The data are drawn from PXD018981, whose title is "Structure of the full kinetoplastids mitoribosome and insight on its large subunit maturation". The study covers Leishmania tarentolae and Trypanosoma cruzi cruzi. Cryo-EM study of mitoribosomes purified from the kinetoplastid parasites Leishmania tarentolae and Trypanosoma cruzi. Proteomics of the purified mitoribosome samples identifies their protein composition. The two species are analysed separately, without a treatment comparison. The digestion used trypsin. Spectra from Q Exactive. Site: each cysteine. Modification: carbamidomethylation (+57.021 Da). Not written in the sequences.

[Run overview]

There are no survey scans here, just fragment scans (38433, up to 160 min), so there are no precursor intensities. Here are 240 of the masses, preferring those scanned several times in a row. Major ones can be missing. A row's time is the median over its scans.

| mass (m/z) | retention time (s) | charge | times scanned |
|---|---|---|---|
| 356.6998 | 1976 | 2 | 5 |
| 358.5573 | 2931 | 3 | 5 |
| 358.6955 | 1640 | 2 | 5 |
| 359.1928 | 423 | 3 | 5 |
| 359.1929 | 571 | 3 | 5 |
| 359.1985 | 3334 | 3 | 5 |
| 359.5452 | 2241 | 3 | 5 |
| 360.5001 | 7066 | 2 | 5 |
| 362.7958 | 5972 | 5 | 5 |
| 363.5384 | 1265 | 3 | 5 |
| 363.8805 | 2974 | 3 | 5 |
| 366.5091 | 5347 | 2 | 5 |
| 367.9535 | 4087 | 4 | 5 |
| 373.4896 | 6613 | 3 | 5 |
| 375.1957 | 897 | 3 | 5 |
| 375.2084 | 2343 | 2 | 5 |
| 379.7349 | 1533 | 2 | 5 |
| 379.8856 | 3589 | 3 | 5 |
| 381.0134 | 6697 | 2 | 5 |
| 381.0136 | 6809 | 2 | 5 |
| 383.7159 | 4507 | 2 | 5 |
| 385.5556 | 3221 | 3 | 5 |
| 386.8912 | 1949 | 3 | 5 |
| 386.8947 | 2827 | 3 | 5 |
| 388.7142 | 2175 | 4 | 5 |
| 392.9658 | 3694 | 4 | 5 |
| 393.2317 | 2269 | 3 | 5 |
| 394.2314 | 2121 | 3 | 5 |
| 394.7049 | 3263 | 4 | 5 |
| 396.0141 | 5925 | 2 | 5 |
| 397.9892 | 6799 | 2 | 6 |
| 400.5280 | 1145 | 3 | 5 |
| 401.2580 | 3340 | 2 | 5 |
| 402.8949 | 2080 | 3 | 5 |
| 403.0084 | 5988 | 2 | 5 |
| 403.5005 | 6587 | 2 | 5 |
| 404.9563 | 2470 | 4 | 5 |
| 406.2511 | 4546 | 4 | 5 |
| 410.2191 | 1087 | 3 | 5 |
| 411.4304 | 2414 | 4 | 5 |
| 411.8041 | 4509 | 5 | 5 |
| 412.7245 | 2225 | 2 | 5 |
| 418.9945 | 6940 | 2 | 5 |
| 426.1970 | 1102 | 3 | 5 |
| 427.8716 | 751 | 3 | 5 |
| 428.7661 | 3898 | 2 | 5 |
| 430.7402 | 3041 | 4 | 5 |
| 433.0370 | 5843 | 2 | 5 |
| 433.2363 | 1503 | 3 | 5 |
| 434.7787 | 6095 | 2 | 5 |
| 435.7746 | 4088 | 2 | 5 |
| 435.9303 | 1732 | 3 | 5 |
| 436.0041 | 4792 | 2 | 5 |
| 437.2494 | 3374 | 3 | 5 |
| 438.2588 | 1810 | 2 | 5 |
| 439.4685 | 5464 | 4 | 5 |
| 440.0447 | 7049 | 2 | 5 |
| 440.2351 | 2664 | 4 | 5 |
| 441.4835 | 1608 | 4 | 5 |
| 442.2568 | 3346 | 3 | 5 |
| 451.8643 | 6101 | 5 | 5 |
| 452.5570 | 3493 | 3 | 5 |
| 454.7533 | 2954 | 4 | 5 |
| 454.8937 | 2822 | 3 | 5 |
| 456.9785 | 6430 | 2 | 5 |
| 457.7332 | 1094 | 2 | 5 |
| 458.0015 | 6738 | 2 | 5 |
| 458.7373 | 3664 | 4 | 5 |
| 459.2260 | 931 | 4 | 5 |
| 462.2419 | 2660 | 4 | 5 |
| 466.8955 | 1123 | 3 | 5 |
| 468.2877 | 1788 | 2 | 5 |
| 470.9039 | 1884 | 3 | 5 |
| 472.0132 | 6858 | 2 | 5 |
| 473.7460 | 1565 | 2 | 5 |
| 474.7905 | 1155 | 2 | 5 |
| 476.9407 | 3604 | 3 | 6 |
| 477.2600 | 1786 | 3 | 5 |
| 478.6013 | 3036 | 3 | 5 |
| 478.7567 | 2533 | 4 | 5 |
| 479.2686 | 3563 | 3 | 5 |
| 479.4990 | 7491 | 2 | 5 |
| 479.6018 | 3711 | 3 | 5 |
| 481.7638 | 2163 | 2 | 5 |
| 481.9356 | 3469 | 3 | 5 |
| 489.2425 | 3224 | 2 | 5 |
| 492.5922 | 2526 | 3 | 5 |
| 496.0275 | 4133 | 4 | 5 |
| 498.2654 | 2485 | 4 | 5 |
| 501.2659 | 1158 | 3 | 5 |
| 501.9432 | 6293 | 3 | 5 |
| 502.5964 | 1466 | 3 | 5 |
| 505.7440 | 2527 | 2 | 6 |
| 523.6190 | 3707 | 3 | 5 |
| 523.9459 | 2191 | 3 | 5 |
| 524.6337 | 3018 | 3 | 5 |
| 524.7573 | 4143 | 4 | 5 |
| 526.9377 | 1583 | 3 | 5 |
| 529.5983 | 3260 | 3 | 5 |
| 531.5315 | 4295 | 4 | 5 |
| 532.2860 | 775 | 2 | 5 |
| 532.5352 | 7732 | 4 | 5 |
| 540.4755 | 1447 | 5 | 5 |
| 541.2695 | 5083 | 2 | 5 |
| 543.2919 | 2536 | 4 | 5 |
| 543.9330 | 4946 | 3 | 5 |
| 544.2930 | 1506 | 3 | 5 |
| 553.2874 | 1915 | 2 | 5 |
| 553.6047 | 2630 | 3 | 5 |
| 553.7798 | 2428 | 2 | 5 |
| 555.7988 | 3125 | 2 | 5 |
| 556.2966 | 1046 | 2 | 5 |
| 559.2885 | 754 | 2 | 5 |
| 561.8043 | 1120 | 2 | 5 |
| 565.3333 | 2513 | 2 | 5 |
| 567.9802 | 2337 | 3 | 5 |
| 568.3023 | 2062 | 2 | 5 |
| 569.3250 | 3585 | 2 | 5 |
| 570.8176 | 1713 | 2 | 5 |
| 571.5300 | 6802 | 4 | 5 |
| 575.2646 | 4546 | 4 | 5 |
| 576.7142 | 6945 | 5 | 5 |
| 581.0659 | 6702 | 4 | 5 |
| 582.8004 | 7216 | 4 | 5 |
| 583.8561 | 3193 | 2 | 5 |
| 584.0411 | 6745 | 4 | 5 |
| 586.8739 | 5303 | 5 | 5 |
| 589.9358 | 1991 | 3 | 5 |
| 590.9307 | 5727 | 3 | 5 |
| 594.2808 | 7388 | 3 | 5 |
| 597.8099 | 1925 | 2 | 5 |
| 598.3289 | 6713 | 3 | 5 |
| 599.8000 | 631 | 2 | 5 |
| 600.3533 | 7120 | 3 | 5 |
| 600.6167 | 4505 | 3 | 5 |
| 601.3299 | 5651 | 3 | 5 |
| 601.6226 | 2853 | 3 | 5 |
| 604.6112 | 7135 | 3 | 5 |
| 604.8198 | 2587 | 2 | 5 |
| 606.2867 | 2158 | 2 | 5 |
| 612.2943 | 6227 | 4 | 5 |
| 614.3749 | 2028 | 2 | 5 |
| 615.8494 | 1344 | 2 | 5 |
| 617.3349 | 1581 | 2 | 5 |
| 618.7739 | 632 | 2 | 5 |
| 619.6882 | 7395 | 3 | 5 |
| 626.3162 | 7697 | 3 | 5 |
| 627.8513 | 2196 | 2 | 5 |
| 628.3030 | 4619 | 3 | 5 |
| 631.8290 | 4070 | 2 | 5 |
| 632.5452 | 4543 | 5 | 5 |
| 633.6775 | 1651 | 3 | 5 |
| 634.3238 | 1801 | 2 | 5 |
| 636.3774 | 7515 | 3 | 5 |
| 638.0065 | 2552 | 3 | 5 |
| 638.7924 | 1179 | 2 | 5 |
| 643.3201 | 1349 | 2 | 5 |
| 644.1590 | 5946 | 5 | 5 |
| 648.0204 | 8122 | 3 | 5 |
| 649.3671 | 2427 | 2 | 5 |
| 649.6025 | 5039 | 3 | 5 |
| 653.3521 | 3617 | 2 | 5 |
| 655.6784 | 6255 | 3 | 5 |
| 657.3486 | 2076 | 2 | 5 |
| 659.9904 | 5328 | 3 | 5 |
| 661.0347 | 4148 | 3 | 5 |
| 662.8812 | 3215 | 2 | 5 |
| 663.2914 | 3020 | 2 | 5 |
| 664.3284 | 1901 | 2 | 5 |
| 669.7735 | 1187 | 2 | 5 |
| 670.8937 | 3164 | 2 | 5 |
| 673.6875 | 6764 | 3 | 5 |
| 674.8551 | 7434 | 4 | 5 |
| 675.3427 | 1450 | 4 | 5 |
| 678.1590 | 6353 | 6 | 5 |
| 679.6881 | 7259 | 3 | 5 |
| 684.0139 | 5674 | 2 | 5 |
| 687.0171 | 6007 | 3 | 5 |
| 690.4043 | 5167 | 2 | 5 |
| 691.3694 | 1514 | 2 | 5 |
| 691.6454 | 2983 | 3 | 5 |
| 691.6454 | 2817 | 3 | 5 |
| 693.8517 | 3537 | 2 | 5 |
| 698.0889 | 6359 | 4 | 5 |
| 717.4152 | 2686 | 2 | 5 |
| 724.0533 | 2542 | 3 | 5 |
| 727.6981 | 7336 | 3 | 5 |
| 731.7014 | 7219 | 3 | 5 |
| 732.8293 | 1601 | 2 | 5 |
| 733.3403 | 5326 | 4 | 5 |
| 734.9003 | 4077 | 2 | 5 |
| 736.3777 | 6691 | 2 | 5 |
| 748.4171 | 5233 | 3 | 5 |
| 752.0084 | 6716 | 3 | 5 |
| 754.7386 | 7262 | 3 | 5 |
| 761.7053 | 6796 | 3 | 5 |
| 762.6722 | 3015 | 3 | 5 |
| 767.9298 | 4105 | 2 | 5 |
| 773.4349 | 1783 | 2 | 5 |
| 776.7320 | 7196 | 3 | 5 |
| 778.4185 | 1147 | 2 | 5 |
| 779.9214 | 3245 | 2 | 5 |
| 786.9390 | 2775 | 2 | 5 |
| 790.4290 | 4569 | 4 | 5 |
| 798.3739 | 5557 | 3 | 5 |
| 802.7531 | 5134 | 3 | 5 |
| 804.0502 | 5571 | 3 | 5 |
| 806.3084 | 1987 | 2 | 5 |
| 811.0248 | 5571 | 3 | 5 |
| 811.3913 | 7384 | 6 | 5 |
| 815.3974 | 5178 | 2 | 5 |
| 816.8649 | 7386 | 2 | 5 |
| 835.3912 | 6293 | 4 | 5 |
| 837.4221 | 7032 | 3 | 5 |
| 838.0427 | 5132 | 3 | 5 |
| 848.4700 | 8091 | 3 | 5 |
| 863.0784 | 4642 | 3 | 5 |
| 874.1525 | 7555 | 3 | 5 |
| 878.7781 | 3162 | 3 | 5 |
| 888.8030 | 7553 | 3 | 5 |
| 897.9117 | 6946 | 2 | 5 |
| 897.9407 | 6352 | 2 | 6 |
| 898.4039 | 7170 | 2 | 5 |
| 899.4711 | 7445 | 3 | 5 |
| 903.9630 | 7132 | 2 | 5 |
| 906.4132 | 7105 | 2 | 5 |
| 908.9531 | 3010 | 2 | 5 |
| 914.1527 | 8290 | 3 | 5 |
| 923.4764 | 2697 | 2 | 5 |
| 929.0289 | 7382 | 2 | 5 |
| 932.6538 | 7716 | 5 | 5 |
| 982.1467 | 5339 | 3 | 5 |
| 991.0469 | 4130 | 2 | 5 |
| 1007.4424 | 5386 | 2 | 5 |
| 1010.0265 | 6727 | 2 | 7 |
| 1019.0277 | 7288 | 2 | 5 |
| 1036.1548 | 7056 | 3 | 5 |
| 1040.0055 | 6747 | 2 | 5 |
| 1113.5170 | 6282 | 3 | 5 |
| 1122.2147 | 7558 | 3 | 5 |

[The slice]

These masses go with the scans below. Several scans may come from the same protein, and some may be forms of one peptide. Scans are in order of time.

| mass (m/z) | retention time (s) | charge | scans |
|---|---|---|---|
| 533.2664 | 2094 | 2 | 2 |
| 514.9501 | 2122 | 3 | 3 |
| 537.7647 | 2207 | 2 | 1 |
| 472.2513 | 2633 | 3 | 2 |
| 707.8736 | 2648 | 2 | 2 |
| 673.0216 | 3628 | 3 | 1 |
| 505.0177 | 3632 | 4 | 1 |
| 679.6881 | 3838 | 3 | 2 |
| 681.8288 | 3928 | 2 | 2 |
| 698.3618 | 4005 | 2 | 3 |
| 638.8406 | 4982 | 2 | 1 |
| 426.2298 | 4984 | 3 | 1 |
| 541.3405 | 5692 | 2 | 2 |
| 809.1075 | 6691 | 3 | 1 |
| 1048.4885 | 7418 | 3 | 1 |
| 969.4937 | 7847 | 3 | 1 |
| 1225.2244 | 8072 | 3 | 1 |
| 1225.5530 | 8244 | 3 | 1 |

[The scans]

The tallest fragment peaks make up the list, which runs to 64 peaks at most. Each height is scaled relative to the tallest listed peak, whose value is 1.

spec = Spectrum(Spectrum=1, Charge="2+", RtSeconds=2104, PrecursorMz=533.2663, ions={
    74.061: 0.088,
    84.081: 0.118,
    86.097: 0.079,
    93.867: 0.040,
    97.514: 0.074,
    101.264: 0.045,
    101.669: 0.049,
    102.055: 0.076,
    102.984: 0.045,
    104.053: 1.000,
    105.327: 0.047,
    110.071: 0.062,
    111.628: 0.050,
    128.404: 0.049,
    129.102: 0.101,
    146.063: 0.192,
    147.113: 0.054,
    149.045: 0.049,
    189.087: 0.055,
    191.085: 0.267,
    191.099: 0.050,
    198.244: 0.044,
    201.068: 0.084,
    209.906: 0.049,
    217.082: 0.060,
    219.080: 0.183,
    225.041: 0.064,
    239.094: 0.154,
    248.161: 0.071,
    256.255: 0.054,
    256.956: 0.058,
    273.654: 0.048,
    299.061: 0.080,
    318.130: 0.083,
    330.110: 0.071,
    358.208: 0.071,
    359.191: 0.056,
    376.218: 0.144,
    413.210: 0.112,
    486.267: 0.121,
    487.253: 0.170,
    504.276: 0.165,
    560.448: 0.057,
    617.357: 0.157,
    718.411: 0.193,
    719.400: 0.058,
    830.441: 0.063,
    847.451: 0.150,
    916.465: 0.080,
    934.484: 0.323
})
Fragment assignments:
y1 +K: 147.113
y2 +T: 248.161
y3 +Q: 376.218
y4 +Q: 504.276
y5 +I: 617.357
y6 +T: 718.411
y7 +E: 847.451
y8 +S: 934.484
b2 +MS: 219.080
y1-H2O: 129.102
y3-H2O: 358.208
y3-NH3: 359.191
y4-H2O: 486.267
y4-NH3: 487.253
y8-H2O: 916.465
b2-H2O: 201.068
b3-H2O: 330.110
a2: 191.085
internal SE-CO: 189.087
internal SE: 217.082
internal SET: 318.130
immonium T: 74.061
immonium K-NH3: 84.081
immonium L/I: 86.097
immonium E: 102.055
immonium M: 104.053
Ranking:
  MSETIQQTK	firm
Source protein: Uncharacterized protein (C3747_55g196c, A0A2V2WU19, Trypanosoma cruzi)

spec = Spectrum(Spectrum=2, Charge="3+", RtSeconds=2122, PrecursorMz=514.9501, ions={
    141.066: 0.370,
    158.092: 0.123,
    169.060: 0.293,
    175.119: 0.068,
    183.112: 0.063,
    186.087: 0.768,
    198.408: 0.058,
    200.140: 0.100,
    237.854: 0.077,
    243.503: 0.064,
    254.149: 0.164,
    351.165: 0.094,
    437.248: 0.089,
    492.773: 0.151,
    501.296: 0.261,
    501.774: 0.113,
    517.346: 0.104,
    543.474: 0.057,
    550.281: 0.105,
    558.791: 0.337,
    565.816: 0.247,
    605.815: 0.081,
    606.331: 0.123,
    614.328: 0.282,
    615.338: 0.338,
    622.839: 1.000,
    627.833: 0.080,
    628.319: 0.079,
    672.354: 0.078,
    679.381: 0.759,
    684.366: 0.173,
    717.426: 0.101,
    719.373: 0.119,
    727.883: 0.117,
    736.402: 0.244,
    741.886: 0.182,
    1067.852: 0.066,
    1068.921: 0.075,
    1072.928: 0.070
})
Fragment assignments:
y4: 517.346
y6 +EA: 717.426
y8++ +QR: 501.296
y9++ +E: 565.816
y10++ +N: 622.839
y11++ +I: 679.381
y12++ +N: 736.402
b2 +AN: 186.087
y3-NH3++: 200.140
y10-NH3++: 614.328
y12-NH3++: 727.883
b2-NH3: 169.060
a2: 158.092
Ranking:
  ANINEQREATLRK	firm
Source protein: Uncharacterized protein (C4B63_69g60, A0A2V2UXC8, Trypanosoma cruzi)

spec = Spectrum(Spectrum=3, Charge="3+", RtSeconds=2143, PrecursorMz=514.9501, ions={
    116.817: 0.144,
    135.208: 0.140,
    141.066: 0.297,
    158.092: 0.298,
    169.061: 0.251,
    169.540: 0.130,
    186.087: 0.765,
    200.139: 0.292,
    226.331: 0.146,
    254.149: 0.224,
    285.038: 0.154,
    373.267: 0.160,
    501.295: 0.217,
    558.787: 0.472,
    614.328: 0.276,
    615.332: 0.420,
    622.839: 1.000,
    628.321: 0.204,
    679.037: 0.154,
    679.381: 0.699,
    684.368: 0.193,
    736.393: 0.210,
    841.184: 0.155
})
The same precursor as scan 2 and at about the same time. Recurring here: scan 2's b2, y8++, y10++ and y11++.
Fragment assignments:
y8++: 501.295
y10++ +NE: 622.839
y11++ +I: 679.381
b2 +AN: 186.087
y3-NH3++: 200.139
y10-NH3++: 614.328
b2-NH3: 169.061
a2: 158.092
Ranking:
  ANINEQREATLRK	good
Source protein: Uncharacterized protein (C4B63_69g60, A0A2V2UXC8, Trypanosoma cruzi)

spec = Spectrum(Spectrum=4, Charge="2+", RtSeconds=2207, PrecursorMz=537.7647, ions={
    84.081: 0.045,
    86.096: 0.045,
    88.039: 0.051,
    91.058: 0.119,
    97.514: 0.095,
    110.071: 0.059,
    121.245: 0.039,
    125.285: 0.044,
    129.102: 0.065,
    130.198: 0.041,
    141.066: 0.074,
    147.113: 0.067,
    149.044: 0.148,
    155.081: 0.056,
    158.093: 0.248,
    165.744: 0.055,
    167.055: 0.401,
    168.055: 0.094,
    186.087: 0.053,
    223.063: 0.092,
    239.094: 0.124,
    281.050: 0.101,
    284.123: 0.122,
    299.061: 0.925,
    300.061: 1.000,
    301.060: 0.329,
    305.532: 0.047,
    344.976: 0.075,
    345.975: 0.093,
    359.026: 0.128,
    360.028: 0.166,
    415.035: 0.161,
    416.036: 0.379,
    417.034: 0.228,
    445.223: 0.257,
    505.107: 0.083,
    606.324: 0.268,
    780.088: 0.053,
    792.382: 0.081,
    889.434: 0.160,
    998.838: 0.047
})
Fragment assignments:
y1 +K: 147.113
y6: 606.324
y8 +GE: 792.382
y9 +P: 889.434
y9++: 445.223
b2 +NA: 186.087
y1-H2O: 129.102
a2: 158.093
immonium K-NH3: 84.081
Ranking:
  NAPGEPGYAAK	good
Source protein: Uncharacterized protein (ECC02_003237, A0A7J6YB21, Trypanosoma cruzi)

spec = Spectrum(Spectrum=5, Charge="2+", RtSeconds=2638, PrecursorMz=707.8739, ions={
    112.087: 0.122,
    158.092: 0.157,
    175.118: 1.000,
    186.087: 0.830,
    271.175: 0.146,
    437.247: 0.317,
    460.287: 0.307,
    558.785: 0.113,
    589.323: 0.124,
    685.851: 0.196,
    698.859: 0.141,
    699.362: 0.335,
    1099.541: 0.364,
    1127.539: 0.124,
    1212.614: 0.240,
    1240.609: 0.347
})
Relative to scan 2, the neutral mass is about 128.10 Da lighter. The peaks in common include scan 2's b2. Shifted by that mass, divided by the ion's charge: that scan's y6 to 589.323 (y5 here), y8++ to 437.247 (y7++ here), y10++ to 558.785 (y9++ here).
Fragment assignments:
y1 +R: 175.118
y4 +ATL: 460.287
y5 +E: 589.323
y7++ +QR: 437.247
y9++ +NE: 558.785
b2 +AN: 186.087
b10: 1127.539
b11 +L: 1240.609
y9-NH3: 1099.541
y10-NH3: 1212.614
a2: 158.092
a3: 271.175
precursor-H2O++: 698.859
precursor-NH3++: 699.362
immonium R-NH3: 112.087
Ranking:
  ANINEQREATLR	firm
Source protein: Uncharacterized protein (C4B63_69g60, A0A2V2UXC8, Trypanosoma cruzi)

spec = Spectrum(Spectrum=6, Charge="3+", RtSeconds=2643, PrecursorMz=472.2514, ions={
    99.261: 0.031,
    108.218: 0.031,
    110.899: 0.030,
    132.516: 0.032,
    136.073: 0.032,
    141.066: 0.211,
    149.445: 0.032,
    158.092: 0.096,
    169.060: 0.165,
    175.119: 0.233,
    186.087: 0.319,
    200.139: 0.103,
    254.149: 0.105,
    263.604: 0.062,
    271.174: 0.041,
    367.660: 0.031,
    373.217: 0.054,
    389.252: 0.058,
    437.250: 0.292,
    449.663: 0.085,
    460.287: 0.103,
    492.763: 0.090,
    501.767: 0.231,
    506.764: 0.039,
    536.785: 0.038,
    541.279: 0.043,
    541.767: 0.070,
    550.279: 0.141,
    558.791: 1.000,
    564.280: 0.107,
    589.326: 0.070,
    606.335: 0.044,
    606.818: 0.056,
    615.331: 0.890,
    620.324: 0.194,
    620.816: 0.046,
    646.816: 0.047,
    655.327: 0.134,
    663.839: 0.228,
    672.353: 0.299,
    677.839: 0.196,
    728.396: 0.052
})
The same neutral mass as scan 5, at another charge and at about the same time. Recurring here: that scan's b2, y1, y4, y5, y7++ and y9++.
Fragment assignments:
y1 +R: 175.119
y3 +TL: 389.252
y4 +A: 460.287
y5 +E: 589.326
y6++ +R: 373.217
y7++ +Q: 437.250
y8++ +E: 501.767
y9++ +N: 558.791
y10++ +I: 615.331
y11++ +N: 672.353
b2 +AN: 186.087
b10++: 564.280
b11++ +L: 620.816
y6-NH3: 728.396
y8-H2O++: 492.763
y9-NH3++: 550.279
y10-H2O++: 606.335
y10-NH3++: 606.818
y11-NH3++: 663.839
b2-NH3: 169.060
a2: 158.092
a3: 271.174
Ranking:
  ANINEQREATLR	firm
Source protein: Uncharacterized protein (C4B63_69g60, A0A2V2UXC8, Trypanosoma cruzi)

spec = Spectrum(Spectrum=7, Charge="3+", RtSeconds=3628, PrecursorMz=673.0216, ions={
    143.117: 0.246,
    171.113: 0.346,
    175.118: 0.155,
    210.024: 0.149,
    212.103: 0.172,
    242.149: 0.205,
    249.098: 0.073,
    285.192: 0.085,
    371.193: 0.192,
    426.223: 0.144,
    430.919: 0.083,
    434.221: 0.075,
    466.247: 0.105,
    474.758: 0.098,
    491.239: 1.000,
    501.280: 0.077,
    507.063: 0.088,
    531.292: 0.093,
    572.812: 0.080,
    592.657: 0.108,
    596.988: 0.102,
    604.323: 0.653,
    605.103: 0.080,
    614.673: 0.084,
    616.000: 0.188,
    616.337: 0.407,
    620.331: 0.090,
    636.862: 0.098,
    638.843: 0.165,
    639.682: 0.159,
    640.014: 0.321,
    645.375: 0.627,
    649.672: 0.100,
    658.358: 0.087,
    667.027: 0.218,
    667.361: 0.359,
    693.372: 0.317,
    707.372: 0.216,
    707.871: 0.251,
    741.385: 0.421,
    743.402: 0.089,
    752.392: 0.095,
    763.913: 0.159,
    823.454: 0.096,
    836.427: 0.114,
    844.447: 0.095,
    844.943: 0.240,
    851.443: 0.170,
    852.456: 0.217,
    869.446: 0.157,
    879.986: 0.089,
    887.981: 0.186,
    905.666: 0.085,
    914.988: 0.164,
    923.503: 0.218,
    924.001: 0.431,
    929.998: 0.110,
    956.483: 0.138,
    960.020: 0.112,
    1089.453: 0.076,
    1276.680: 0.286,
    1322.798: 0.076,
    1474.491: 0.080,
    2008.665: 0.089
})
Fragment assignments:
y1 +R: 175.118
y4 +AMG: 434.221
y5 +G: 491.239
y6 +I: 604.323
y7 +H: 741.385
y7++: 371.193
y8 +Q: 869.446
y9 +S: 956.483
y15++: 844.943
y17++ +AV: 929.998
y17+++: 620.331
b5: 466.247
b8 +RQT: 851.443
b8++: 426.223
b9++ +P: 474.758
b10++ +L: 531.292
b12 +SQ: 1276.680
b12++: 638.843
b13++ +H: 707.372
b14++ +I: 763.913
y15-NH3++: 836.427
b3-H2O: 212.103
a8: 823.454
precursor-H2O+++: 667.027
internal AV-CO: 143.117
internal AV: 171.113
internal IGA: 242.149
precursor-H2O+++ M+1: 667.361
b13++ M+1: 707.871
Ranking:
  ASAVHRQTPLSQHIGAMGR	firm
Source protein: Uncharacterized protein (C3747_55g196c, A0A2V2WU19, Trypanosoma cruzi)

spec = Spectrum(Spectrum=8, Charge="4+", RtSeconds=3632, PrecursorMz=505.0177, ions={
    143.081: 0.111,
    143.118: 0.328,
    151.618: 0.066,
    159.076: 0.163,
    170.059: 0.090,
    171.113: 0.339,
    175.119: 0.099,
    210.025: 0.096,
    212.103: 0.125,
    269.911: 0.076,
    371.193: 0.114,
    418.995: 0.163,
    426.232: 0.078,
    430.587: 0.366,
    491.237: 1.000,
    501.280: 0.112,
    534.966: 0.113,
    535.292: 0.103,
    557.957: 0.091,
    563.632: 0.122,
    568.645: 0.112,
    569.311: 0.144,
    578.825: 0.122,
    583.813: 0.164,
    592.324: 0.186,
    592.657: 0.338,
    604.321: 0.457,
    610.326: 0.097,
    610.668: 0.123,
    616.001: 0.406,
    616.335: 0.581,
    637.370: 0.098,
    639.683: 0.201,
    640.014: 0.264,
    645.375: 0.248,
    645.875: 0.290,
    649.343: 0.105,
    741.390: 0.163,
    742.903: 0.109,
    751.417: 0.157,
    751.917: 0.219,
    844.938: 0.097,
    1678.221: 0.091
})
Same neutral mass as scan 7, in a different charge state and at about the same time. Shared peaks include that scan's b8++, y1, y5, y6, y7, y7++ and y15++.
Fragment assignments:
y1 +R: 175.119
y5: 491.237
y6 +I: 604.321
y7 +H: 741.390
y7++: 371.193
y10++ +LSQ: 535.292
y11++ +P: 583.813
y15++: 844.938
y15+++: 563.632
y18+++ +SAV: 649.343
b2 +AS: 159.076
b8++: 426.232
b3-H2O: 212.103
Ranking:
  ASAVHRQTPLSQHIGAMGR	firm
Source protein: Uncharacterized protein (C3747_55g196c, A0A2V2WU19, Trypanosoma cruzi)

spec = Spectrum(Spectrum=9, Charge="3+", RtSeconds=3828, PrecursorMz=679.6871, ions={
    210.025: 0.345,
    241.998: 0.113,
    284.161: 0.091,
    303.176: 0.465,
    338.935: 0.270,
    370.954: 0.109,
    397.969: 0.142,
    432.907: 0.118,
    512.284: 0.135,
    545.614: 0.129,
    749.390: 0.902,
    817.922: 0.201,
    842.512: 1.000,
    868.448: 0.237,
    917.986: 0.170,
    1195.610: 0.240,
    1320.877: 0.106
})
Fragment assignments:
y2 +QR: 303.176
y13++: 749.390
y14++ +H: 817.922
y15++ +T: 868.448
y16++ +V: 917.986
b3-H2O: 284.161
Ranking:
  TTVTHPTQAQLDAVRDQR	good
Source protein: Uncharacterized protein (ECC02_003237, A0A7J6YB21, Trypanosoma cruzi)

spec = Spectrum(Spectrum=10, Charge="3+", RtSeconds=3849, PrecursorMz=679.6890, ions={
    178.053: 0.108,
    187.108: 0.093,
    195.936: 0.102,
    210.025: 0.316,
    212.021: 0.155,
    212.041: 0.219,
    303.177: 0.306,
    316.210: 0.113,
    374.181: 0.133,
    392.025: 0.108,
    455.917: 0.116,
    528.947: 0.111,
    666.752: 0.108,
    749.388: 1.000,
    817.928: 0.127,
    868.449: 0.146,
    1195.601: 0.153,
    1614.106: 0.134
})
The same precursor as scan 9 and at about the same time. Recurring here: scan 9's y2, y13++, y14++ and y15++.
Fragment assignments:
y2 +QR: 303.177
y13++: 749.388
y14++ +H: 817.928
y15++ +T: 868.449
Ranking:
  TTVTHPTQAQLDAVRDQR	tentative
Source protein: Uncharacterized protein (ECC02_003237, A0A7J6YB21, Trypanosoma cruzi), if the peptide is right

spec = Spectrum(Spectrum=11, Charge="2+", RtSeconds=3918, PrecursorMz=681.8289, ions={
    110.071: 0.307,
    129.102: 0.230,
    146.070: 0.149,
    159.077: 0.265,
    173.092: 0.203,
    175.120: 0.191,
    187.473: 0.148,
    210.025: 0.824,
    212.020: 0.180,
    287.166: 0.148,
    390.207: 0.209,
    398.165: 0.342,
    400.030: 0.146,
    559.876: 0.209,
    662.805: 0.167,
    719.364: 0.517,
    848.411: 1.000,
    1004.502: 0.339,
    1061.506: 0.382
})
Fragment assignments:
y1 +R: 175.120
y3 +QS: 390.207
y6 +SEL: 719.364
y7 +E: 848.411
y9 +GV: 1004.502
y10 +G: 1061.506
b5-H2O: 398.165
a2: 173.092
internal TG: 159.077
Ranking:
  EATGGVESELQSR	firm
Source protein: Uncharacterized protein (C4B63_69g60, A0A2V2UXC8, Trypanosoma cruzi)

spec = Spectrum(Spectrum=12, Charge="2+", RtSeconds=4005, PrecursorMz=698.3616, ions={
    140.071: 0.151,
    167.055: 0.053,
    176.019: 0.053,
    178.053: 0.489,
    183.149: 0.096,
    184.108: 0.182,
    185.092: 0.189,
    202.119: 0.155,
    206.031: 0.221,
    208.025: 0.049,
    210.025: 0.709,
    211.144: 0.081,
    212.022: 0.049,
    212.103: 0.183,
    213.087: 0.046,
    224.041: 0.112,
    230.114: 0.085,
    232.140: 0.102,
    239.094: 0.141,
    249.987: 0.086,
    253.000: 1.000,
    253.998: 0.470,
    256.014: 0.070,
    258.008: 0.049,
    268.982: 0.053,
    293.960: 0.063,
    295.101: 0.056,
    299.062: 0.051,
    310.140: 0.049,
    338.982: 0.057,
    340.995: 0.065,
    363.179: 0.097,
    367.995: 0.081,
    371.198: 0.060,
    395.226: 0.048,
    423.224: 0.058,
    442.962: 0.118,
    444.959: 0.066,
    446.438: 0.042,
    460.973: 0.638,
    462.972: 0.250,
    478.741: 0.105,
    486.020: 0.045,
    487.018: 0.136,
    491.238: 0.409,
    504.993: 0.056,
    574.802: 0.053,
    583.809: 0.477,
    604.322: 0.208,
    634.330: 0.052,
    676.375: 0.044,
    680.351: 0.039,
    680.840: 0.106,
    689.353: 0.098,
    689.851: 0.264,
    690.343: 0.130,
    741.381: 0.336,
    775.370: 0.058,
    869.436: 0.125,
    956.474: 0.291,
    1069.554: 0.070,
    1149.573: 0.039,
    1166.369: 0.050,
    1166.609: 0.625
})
Compared with scan 8, the neutral mass is about 621.33 Da lighter. Shared peaks include that scan's y5, y6, y7, y7++ and y11++.
Fragment assignments:
y2 +GR: 232.140
y3 +M: 363.179
y5 +GA: 491.238
y6 +I: 604.322
y7 +H: 741.381
y7++: 371.198
y8 +Q: 869.436
y9 +S: 956.474
y9++: 478.741
y10 +L: 1069.554
y11 +P: 1166.609
y11++: 583.809
y12++ +T: 634.330
b2 +QT: 230.114
y11-NH3: 1149.573
y11-H2O++: 574.802
b2-H2O: 212.103
b2-NH3: 213.087
b3-NH3: 310.140
b4-NH3: 423.224
b7-NH3: 775.370
a2: 202.119
precursor-H2O++: 689.353
precursor-NH3++: 689.851
internal PLSQHI: 676.375
Ranking:
  QTPLSQHIGAMGR	firm
Source protein: Uncharacterized protein (C3747_55g196c, A0A2V2WU19, Trypanosoma cruzi)

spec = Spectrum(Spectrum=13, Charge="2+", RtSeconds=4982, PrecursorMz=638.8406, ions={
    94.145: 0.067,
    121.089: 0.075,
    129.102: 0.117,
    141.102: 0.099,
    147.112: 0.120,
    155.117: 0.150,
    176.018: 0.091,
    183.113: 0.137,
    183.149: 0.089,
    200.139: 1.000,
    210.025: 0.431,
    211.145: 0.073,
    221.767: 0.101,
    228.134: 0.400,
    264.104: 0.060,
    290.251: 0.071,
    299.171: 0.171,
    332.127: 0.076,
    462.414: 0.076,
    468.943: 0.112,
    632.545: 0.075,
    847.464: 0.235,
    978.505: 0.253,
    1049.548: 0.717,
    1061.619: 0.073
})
Fragment assignments:
y1 +K: 147.112
y7: 847.464
y8 +M: 978.505
y9 +A: 1049.548
b2 +NI: 228.134
b3 +A: 299.171
y1-H2O: 129.102
a2: 200.139
internal AME: 332.127
Ranking:
  NIAMEALQMKK	good
Source protein: MRB1 complex subunit MRB3010 (C3747_187g14, A0A2V2UYP9, Trypanosoma cruzi)

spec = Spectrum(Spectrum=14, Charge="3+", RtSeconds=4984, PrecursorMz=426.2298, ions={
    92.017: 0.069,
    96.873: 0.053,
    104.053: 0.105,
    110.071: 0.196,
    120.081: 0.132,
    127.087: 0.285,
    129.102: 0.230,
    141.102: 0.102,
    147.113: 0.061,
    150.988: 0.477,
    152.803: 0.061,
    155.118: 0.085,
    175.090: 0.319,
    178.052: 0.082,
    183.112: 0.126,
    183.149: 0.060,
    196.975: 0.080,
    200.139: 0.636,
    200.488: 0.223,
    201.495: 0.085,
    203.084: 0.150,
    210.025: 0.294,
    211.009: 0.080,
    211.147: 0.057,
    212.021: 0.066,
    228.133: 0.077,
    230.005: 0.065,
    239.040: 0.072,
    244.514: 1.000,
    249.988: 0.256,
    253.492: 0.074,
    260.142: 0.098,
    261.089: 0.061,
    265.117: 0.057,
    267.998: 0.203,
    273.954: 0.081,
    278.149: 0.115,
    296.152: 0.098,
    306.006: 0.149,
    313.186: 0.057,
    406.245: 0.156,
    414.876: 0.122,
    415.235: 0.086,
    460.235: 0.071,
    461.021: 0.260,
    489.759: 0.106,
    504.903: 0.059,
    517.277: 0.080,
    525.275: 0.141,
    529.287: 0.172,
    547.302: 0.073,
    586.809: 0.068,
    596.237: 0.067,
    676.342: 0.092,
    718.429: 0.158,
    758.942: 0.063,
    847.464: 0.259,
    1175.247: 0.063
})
The same neutral mass as scan 13, in a different charge state and at about the same time. Shared peaks include that scan's b2, y1 and y7.
Fragment assignments:
y1 +K: 147.113
y3 +MK: 406.245
y6 +ALQ: 718.429
y7 +E: 847.464
y8++ +M: 489.759
y9++ +A: 525.275
b2 +NI: 228.133
y1-H2O: 129.102
y4-NH3: 517.277
y7-H2O++: 415.235
a2: 200.139
internal ALQ: 313.186
immonium M: 104.053
Ranking:
  NIAMEALQMKK	firm
Source protein: MRB1 complex subunit MRB3010 (C3747_187g14, A0A2V2UYP9, Trypanosoma cruzi)

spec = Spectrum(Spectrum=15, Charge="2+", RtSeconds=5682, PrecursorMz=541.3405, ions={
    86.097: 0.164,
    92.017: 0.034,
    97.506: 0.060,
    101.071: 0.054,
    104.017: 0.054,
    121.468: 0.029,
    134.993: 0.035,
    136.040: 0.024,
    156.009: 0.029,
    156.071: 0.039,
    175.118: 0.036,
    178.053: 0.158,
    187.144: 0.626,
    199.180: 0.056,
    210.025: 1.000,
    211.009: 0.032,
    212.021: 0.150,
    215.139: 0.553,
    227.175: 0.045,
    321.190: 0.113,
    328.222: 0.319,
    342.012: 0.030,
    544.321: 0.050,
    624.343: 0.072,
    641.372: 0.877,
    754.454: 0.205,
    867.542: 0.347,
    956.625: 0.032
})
Fragment assignments:
y1 +R: 175.118
y4 +LQQ: 544.321
y5 +P: 641.372
y5++: 321.190
y6 +I: 754.454
y7 +L: 867.542
b2 +TI: 215.139
b3 +L: 328.222
y5-NH3: 624.343
a2: 187.144
internal IL-CO: 199.180
internal IL: 227.175
immonium L/I: 86.097
immonium Q: 101.071
Ranking:
  TILIPLQQR	firm
Source protein: Uncharacterized protein (C4B63_69g60, A0A2V2UXC8, Trypanosoma cruzi)

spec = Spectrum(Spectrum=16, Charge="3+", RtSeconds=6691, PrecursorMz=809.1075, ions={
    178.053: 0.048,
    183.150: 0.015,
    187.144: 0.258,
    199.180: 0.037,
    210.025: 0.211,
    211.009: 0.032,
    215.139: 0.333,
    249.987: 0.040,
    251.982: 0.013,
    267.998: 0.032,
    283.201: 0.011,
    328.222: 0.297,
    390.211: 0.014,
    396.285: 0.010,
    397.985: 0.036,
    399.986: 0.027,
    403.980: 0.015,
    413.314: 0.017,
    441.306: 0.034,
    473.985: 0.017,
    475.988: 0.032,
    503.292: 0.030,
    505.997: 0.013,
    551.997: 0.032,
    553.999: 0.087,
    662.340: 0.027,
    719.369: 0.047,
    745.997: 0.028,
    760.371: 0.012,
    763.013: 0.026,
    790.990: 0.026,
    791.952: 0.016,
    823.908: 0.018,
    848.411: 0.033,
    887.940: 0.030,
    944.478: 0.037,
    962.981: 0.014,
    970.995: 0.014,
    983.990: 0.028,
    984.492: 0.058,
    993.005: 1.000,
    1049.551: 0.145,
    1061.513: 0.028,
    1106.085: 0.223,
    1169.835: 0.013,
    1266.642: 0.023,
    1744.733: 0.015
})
Relative to scan 11, the neutral mass is about 1062.66 Da heavier. Recurring here: scan 11's y3, y6, y7 and y10.
Fragment assignments:
y3 +QSR: 390.211
y4 +L: 503.292
y6 +SE: 719.369
y7 +E: 848.411
y10 +GGV: 1061.513
y15++: 823.908
y16++ +Q: 887.940
y17++ +L: 944.478
y18++ +P: 993.005
y19++ +I: 1049.551
y20++ +L: 1106.085
b2 +TI: 215.139
b3 +L: 328.222
b4 +I: 441.306
y18-H2O++: 983.990
y18-NH3++: 984.492
a2: 187.144
a4: 413.314
Ranking:
  TILIPLQQREATGGVESELQSR	firm
Source protein: Uncharacterized protein (C4B63_69g60, A0A2V2UXC8, Trypanosoma cruzi)

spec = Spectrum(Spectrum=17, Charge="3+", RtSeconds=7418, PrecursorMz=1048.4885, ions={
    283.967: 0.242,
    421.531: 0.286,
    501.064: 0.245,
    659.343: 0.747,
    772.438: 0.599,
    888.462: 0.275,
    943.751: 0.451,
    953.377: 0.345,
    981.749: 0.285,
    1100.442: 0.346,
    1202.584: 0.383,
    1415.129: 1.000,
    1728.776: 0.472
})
Fragment assignments:
y6: 659.343
y7 +L: 772.438
y11: 1202.584
y17: 1728.776
Ranking:
  SILPSDGQAEMHFPAGDADTDVDLPTSQAR isolated at M+2	tentative
Source protein: Uncharacterized protein (ECC02_003237, A0A7J6YB21, Trypanosoma cruzi), if the peptide is right

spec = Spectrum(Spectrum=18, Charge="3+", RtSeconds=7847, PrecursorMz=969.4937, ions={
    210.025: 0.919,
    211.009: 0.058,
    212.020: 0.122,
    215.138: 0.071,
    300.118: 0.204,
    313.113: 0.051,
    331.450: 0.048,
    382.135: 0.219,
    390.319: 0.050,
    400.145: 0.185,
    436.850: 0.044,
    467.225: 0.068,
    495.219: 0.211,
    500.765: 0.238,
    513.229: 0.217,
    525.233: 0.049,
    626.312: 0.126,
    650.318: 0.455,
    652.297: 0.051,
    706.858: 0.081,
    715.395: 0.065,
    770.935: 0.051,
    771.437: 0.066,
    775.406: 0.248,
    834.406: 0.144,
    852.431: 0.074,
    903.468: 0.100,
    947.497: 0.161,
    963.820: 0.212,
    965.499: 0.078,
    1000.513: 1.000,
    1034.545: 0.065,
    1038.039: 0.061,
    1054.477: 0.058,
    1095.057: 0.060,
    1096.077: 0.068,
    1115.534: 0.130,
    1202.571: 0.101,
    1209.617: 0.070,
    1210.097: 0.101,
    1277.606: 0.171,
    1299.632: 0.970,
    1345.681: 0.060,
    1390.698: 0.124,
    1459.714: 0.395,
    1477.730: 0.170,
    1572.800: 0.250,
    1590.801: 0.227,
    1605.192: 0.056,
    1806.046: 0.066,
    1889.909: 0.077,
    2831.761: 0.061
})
Fragment assignments:
y8: 775.406
y9 +Q: 903.468
y10 +P: 1000.513
y10++: 500.765
y11 +D: 1115.534
y12 +S: 1202.571
y13 +P: 1299.632
y13++: 650.318
y14++ +L: 706.858
b22++: 1095.057
b3-NH3: 313.113
b4-NH3: 400.145
b5-NH3: 513.229
b6-NH3: 626.312
b10-NH3: 1034.545
b13-NH3: 1277.606
b14-NH3: 1390.698
b15-NH3: 1477.730
b16-NH3: 1590.801
b19-NH3: 1889.909
precursor-NH3+++: 963.820
internal TI: 215.138
internal PSD: 300.118
internal PSDPQ: 525.233
Ranking:
  QSNSLIGTIHGGELSLPSDPQGGSQLSAR	good
Source protein: MRB1 complex subunit MRB3010 (C3747_187g14, A0A2V2UYP9, Trypanosoma cruzi)

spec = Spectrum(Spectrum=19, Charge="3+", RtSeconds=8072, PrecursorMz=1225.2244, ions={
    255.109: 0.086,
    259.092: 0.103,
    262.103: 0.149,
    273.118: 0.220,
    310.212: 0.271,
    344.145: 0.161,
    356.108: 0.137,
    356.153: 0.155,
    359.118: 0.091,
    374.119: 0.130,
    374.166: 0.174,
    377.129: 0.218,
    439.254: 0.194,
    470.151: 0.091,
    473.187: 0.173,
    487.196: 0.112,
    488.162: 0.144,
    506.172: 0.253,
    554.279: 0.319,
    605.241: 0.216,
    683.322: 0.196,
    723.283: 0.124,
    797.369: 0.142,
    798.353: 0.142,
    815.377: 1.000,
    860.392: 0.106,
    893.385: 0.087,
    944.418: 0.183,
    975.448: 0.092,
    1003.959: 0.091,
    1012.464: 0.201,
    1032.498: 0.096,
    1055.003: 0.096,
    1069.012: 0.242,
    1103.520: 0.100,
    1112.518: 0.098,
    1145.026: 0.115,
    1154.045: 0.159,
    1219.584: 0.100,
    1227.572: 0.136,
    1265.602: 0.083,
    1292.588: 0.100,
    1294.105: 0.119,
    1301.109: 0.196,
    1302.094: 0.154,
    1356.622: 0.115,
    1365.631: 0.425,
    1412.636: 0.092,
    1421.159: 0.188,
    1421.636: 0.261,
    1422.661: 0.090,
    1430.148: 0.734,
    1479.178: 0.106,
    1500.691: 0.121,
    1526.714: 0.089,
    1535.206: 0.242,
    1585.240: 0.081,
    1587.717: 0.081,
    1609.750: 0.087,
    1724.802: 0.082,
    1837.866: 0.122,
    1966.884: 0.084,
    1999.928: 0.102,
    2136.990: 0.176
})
Fragment assignments:
y2 +EN: 262.103
y3 +D: 377.129
y4 +E: 506.172
y5 +V: 605.241
y7 +PL: 815.377
y8 +E: 944.418
y27++: 1585.240
b3 +NSA: 273.118
b4 +T: 374.166
b8: 860.392
b13: 1500.691
b14 +S: 1587.717
b15 +H: 1724.802
b16 +I: 1837.866
b17 +E: 1966.884
b18++ +G: 1012.464
b19 +I: 2136.990
b19++: 1069.012
b20++ +S: 1112.518
b23++ +TFE: 1301.109
b24++ +E: 1365.631
b25++ +E: 1430.148
b27++ +PL: 1535.206
y3-H2O: 359.118
y4-H2O: 488.162
y7-H2O: 797.369
y7-NH3: 798.353
b3-H2O: 255.109
b4-H2O: 356.153
b5-H2O: 487.196
b17-NH3++: 975.448
b18-NH3++: 1003.959
b20-H2O++: 1103.520
b21-H2O++: 1154.045
b22-H2O++: 1227.572
b23-NH3++: 1292.588
b24-H2O++: 1356.622
b25-H2O++: 1421.159
b25-NH3++: 1421.636
b27-NH3++: 1526.714
internal EE: 259.092
internal PLV: 310.212
internal VED: 344.145
internal EDE-H2O: 356.108
internal EDE: 374.119
internal EPLV: 439.254
internal VEDE: 473.187
internal PLVED: 554.279
internal PLVEDE: 683.322
Ranking:
  NSATMQNLFNEHLSHIEGISTFEEEPLVEDEN	firm
Source protein: Uncharacterized protein (C3747_55g196c, A0A2V2WU19, Trypanosoma cruzi)

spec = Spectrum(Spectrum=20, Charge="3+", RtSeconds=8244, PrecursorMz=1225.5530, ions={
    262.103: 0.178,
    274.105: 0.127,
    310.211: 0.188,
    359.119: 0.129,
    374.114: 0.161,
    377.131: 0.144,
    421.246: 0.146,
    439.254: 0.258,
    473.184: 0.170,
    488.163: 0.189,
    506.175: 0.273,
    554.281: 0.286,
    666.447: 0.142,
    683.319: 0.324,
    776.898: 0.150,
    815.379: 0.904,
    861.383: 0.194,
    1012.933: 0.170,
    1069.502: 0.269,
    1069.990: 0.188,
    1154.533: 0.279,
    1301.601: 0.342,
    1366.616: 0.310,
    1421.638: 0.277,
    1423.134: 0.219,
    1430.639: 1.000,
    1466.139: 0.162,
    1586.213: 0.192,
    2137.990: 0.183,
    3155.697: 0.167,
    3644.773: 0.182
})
Relative to scan 19, this peptide measures about 0.99 Da heavier. Shared peaks include scan 19's y2, y3, y4 and y7. Moved by the same mass, divided by the ion's charge: scan 19's b3 to 274.105, b8 to 861.383, b19 to 2137.990, b19++ to 1069.502, b23++ to 1301.601.
Fragment assignments:
y2 +EN: 262.103
y3 +D: 377.131
y4 +E: 506.175
y7 +PLV: 815.379
b3 +N(+0.98)SA: 274.105
b8: 861.383
b19: 2137.990
b19++: 1069.502
b23++: 1301.601
b25++ +EE: 1430.639
y3-H2O: 359.119
y4-H2O: 488.163
b21-H2O++: 1154.533
b25-H2O++: 1421.638
internal PLV: 310.211
internal EPLV: 439.254
internal PLVED: 554.281
Ranking:
  N(+0.98)SATMQNLFNEHLSHIEGISTFEEEPLVEDEN	fair
Source protein: Uncharacterized protein (C3747_55g196c, A0A2V2WU19, Trypanosoma cruzi), if the peptide is right

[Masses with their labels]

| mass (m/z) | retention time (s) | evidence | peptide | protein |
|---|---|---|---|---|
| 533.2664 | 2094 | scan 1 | MSETIQQTK | Uncharacterized protein (A0A2V2WU19) |
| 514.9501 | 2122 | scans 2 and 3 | ANINEQREATLRK | Uncharacterized protein (A0A2V2UXC8) |
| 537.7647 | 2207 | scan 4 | NAPGEPGYAAK | Uncharacterized protein (A0A7J6YB21) |
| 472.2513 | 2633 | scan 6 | ANINEQREATLR | Uncharacterized protein (A0A2V2UXC8) |
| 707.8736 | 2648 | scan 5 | ANINEQREATLR | Uncharacterized protein (A0A2V2UXC8) |
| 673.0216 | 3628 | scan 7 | ASAVHRQTPLSQHIGAMGR | Uncharacterized protein (A0A2V2WU19) |
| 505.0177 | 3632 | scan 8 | ASAVHRQTPLSQHIGAMGR | Uncharacterized protein (A0A2V2WU19) |
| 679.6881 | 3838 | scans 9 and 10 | TTVTHPTQAQLDAVRDQR | Uncharacterized protein (A0A7J6YB21) |
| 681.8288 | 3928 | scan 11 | EATGGVESELQSR | Uncharacterized protein (A0A2V2UXC8) |
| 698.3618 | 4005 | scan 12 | QTPLSQHIGAMGR | Uncharacterized protein (A0A2V2WU19) |
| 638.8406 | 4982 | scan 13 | NIAMEALQMKK | MRB1 complex subunit MRB3010 (A0A2V2UYP9) |
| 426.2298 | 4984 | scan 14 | NIAMEALQMKK | MRB1 complex subunit MRB3010 (A0A2V2UYP9) |
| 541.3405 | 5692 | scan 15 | TILIPLQQR | Uncharacterized protein (A0A2V2UXC8) |
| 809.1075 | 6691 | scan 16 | TILIPLQQREATGGVESELQSR | Uncharacterized protein (A0A2V2UXC8) |
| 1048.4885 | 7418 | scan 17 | SILPSDGQAEMHFPAGDADTDVDLPTSQAR isolated at M+2 (uncertain) | Uncharacterized protein (A0A7J6YB21), if the peptide is right |
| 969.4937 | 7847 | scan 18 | QSNSLIGTIHGGELSLPSDPQGGSQLSAR | MRB1 complex subunit MRB3010 (A0A2V2UYP9) |
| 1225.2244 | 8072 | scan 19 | NSATMQNLFNEHLSHIEGISTFEEEPLVEDEN | Uncharacterized protein (A0A2V2WU19) |
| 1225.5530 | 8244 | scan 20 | N(+0.98)SATMQNLFNEHLSHIEGISTFEEEPLVEDEN (uncertain) | Uncharacterized protein (A0A2V2WU19), if the peptide is right |

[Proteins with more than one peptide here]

- Scans 1, 7, 8, 12 and 19: 4 peptides of Uncharacterized protein (C3747_55g196c, A0A2V2WU19, Trypanosoma cruzi). These scans cover residues 86-145 of its 145 residues. Scan 20 may belong here too.
- Scans 2, 3, 5, 6, 11, 15 and 16: 5 peptides of Uncharacterized protein (C4B63_69g60, A0A2V2UXC8, Trypanosoma cruzi). These scans cover residues 104-125 and 147-159 of its 196 residues.
- Scans 4 and 9: 2 peptides of Uncharacterized protein (ECC02_003237, A0A7J6YB21, Trypanosoma cruzi). These scans cover residues 629-646 and 821-831 of its 831 residues. Scans 10 and 17 may belong here too.
- Scans 13, 14 and 18: 2 peptides of MRB1 complex subunit MRB3010 (C3747_187g14, A0A2V2UYP9, Trypanosoma cruzi). These scans cover residues 41-80 of its 521 residues.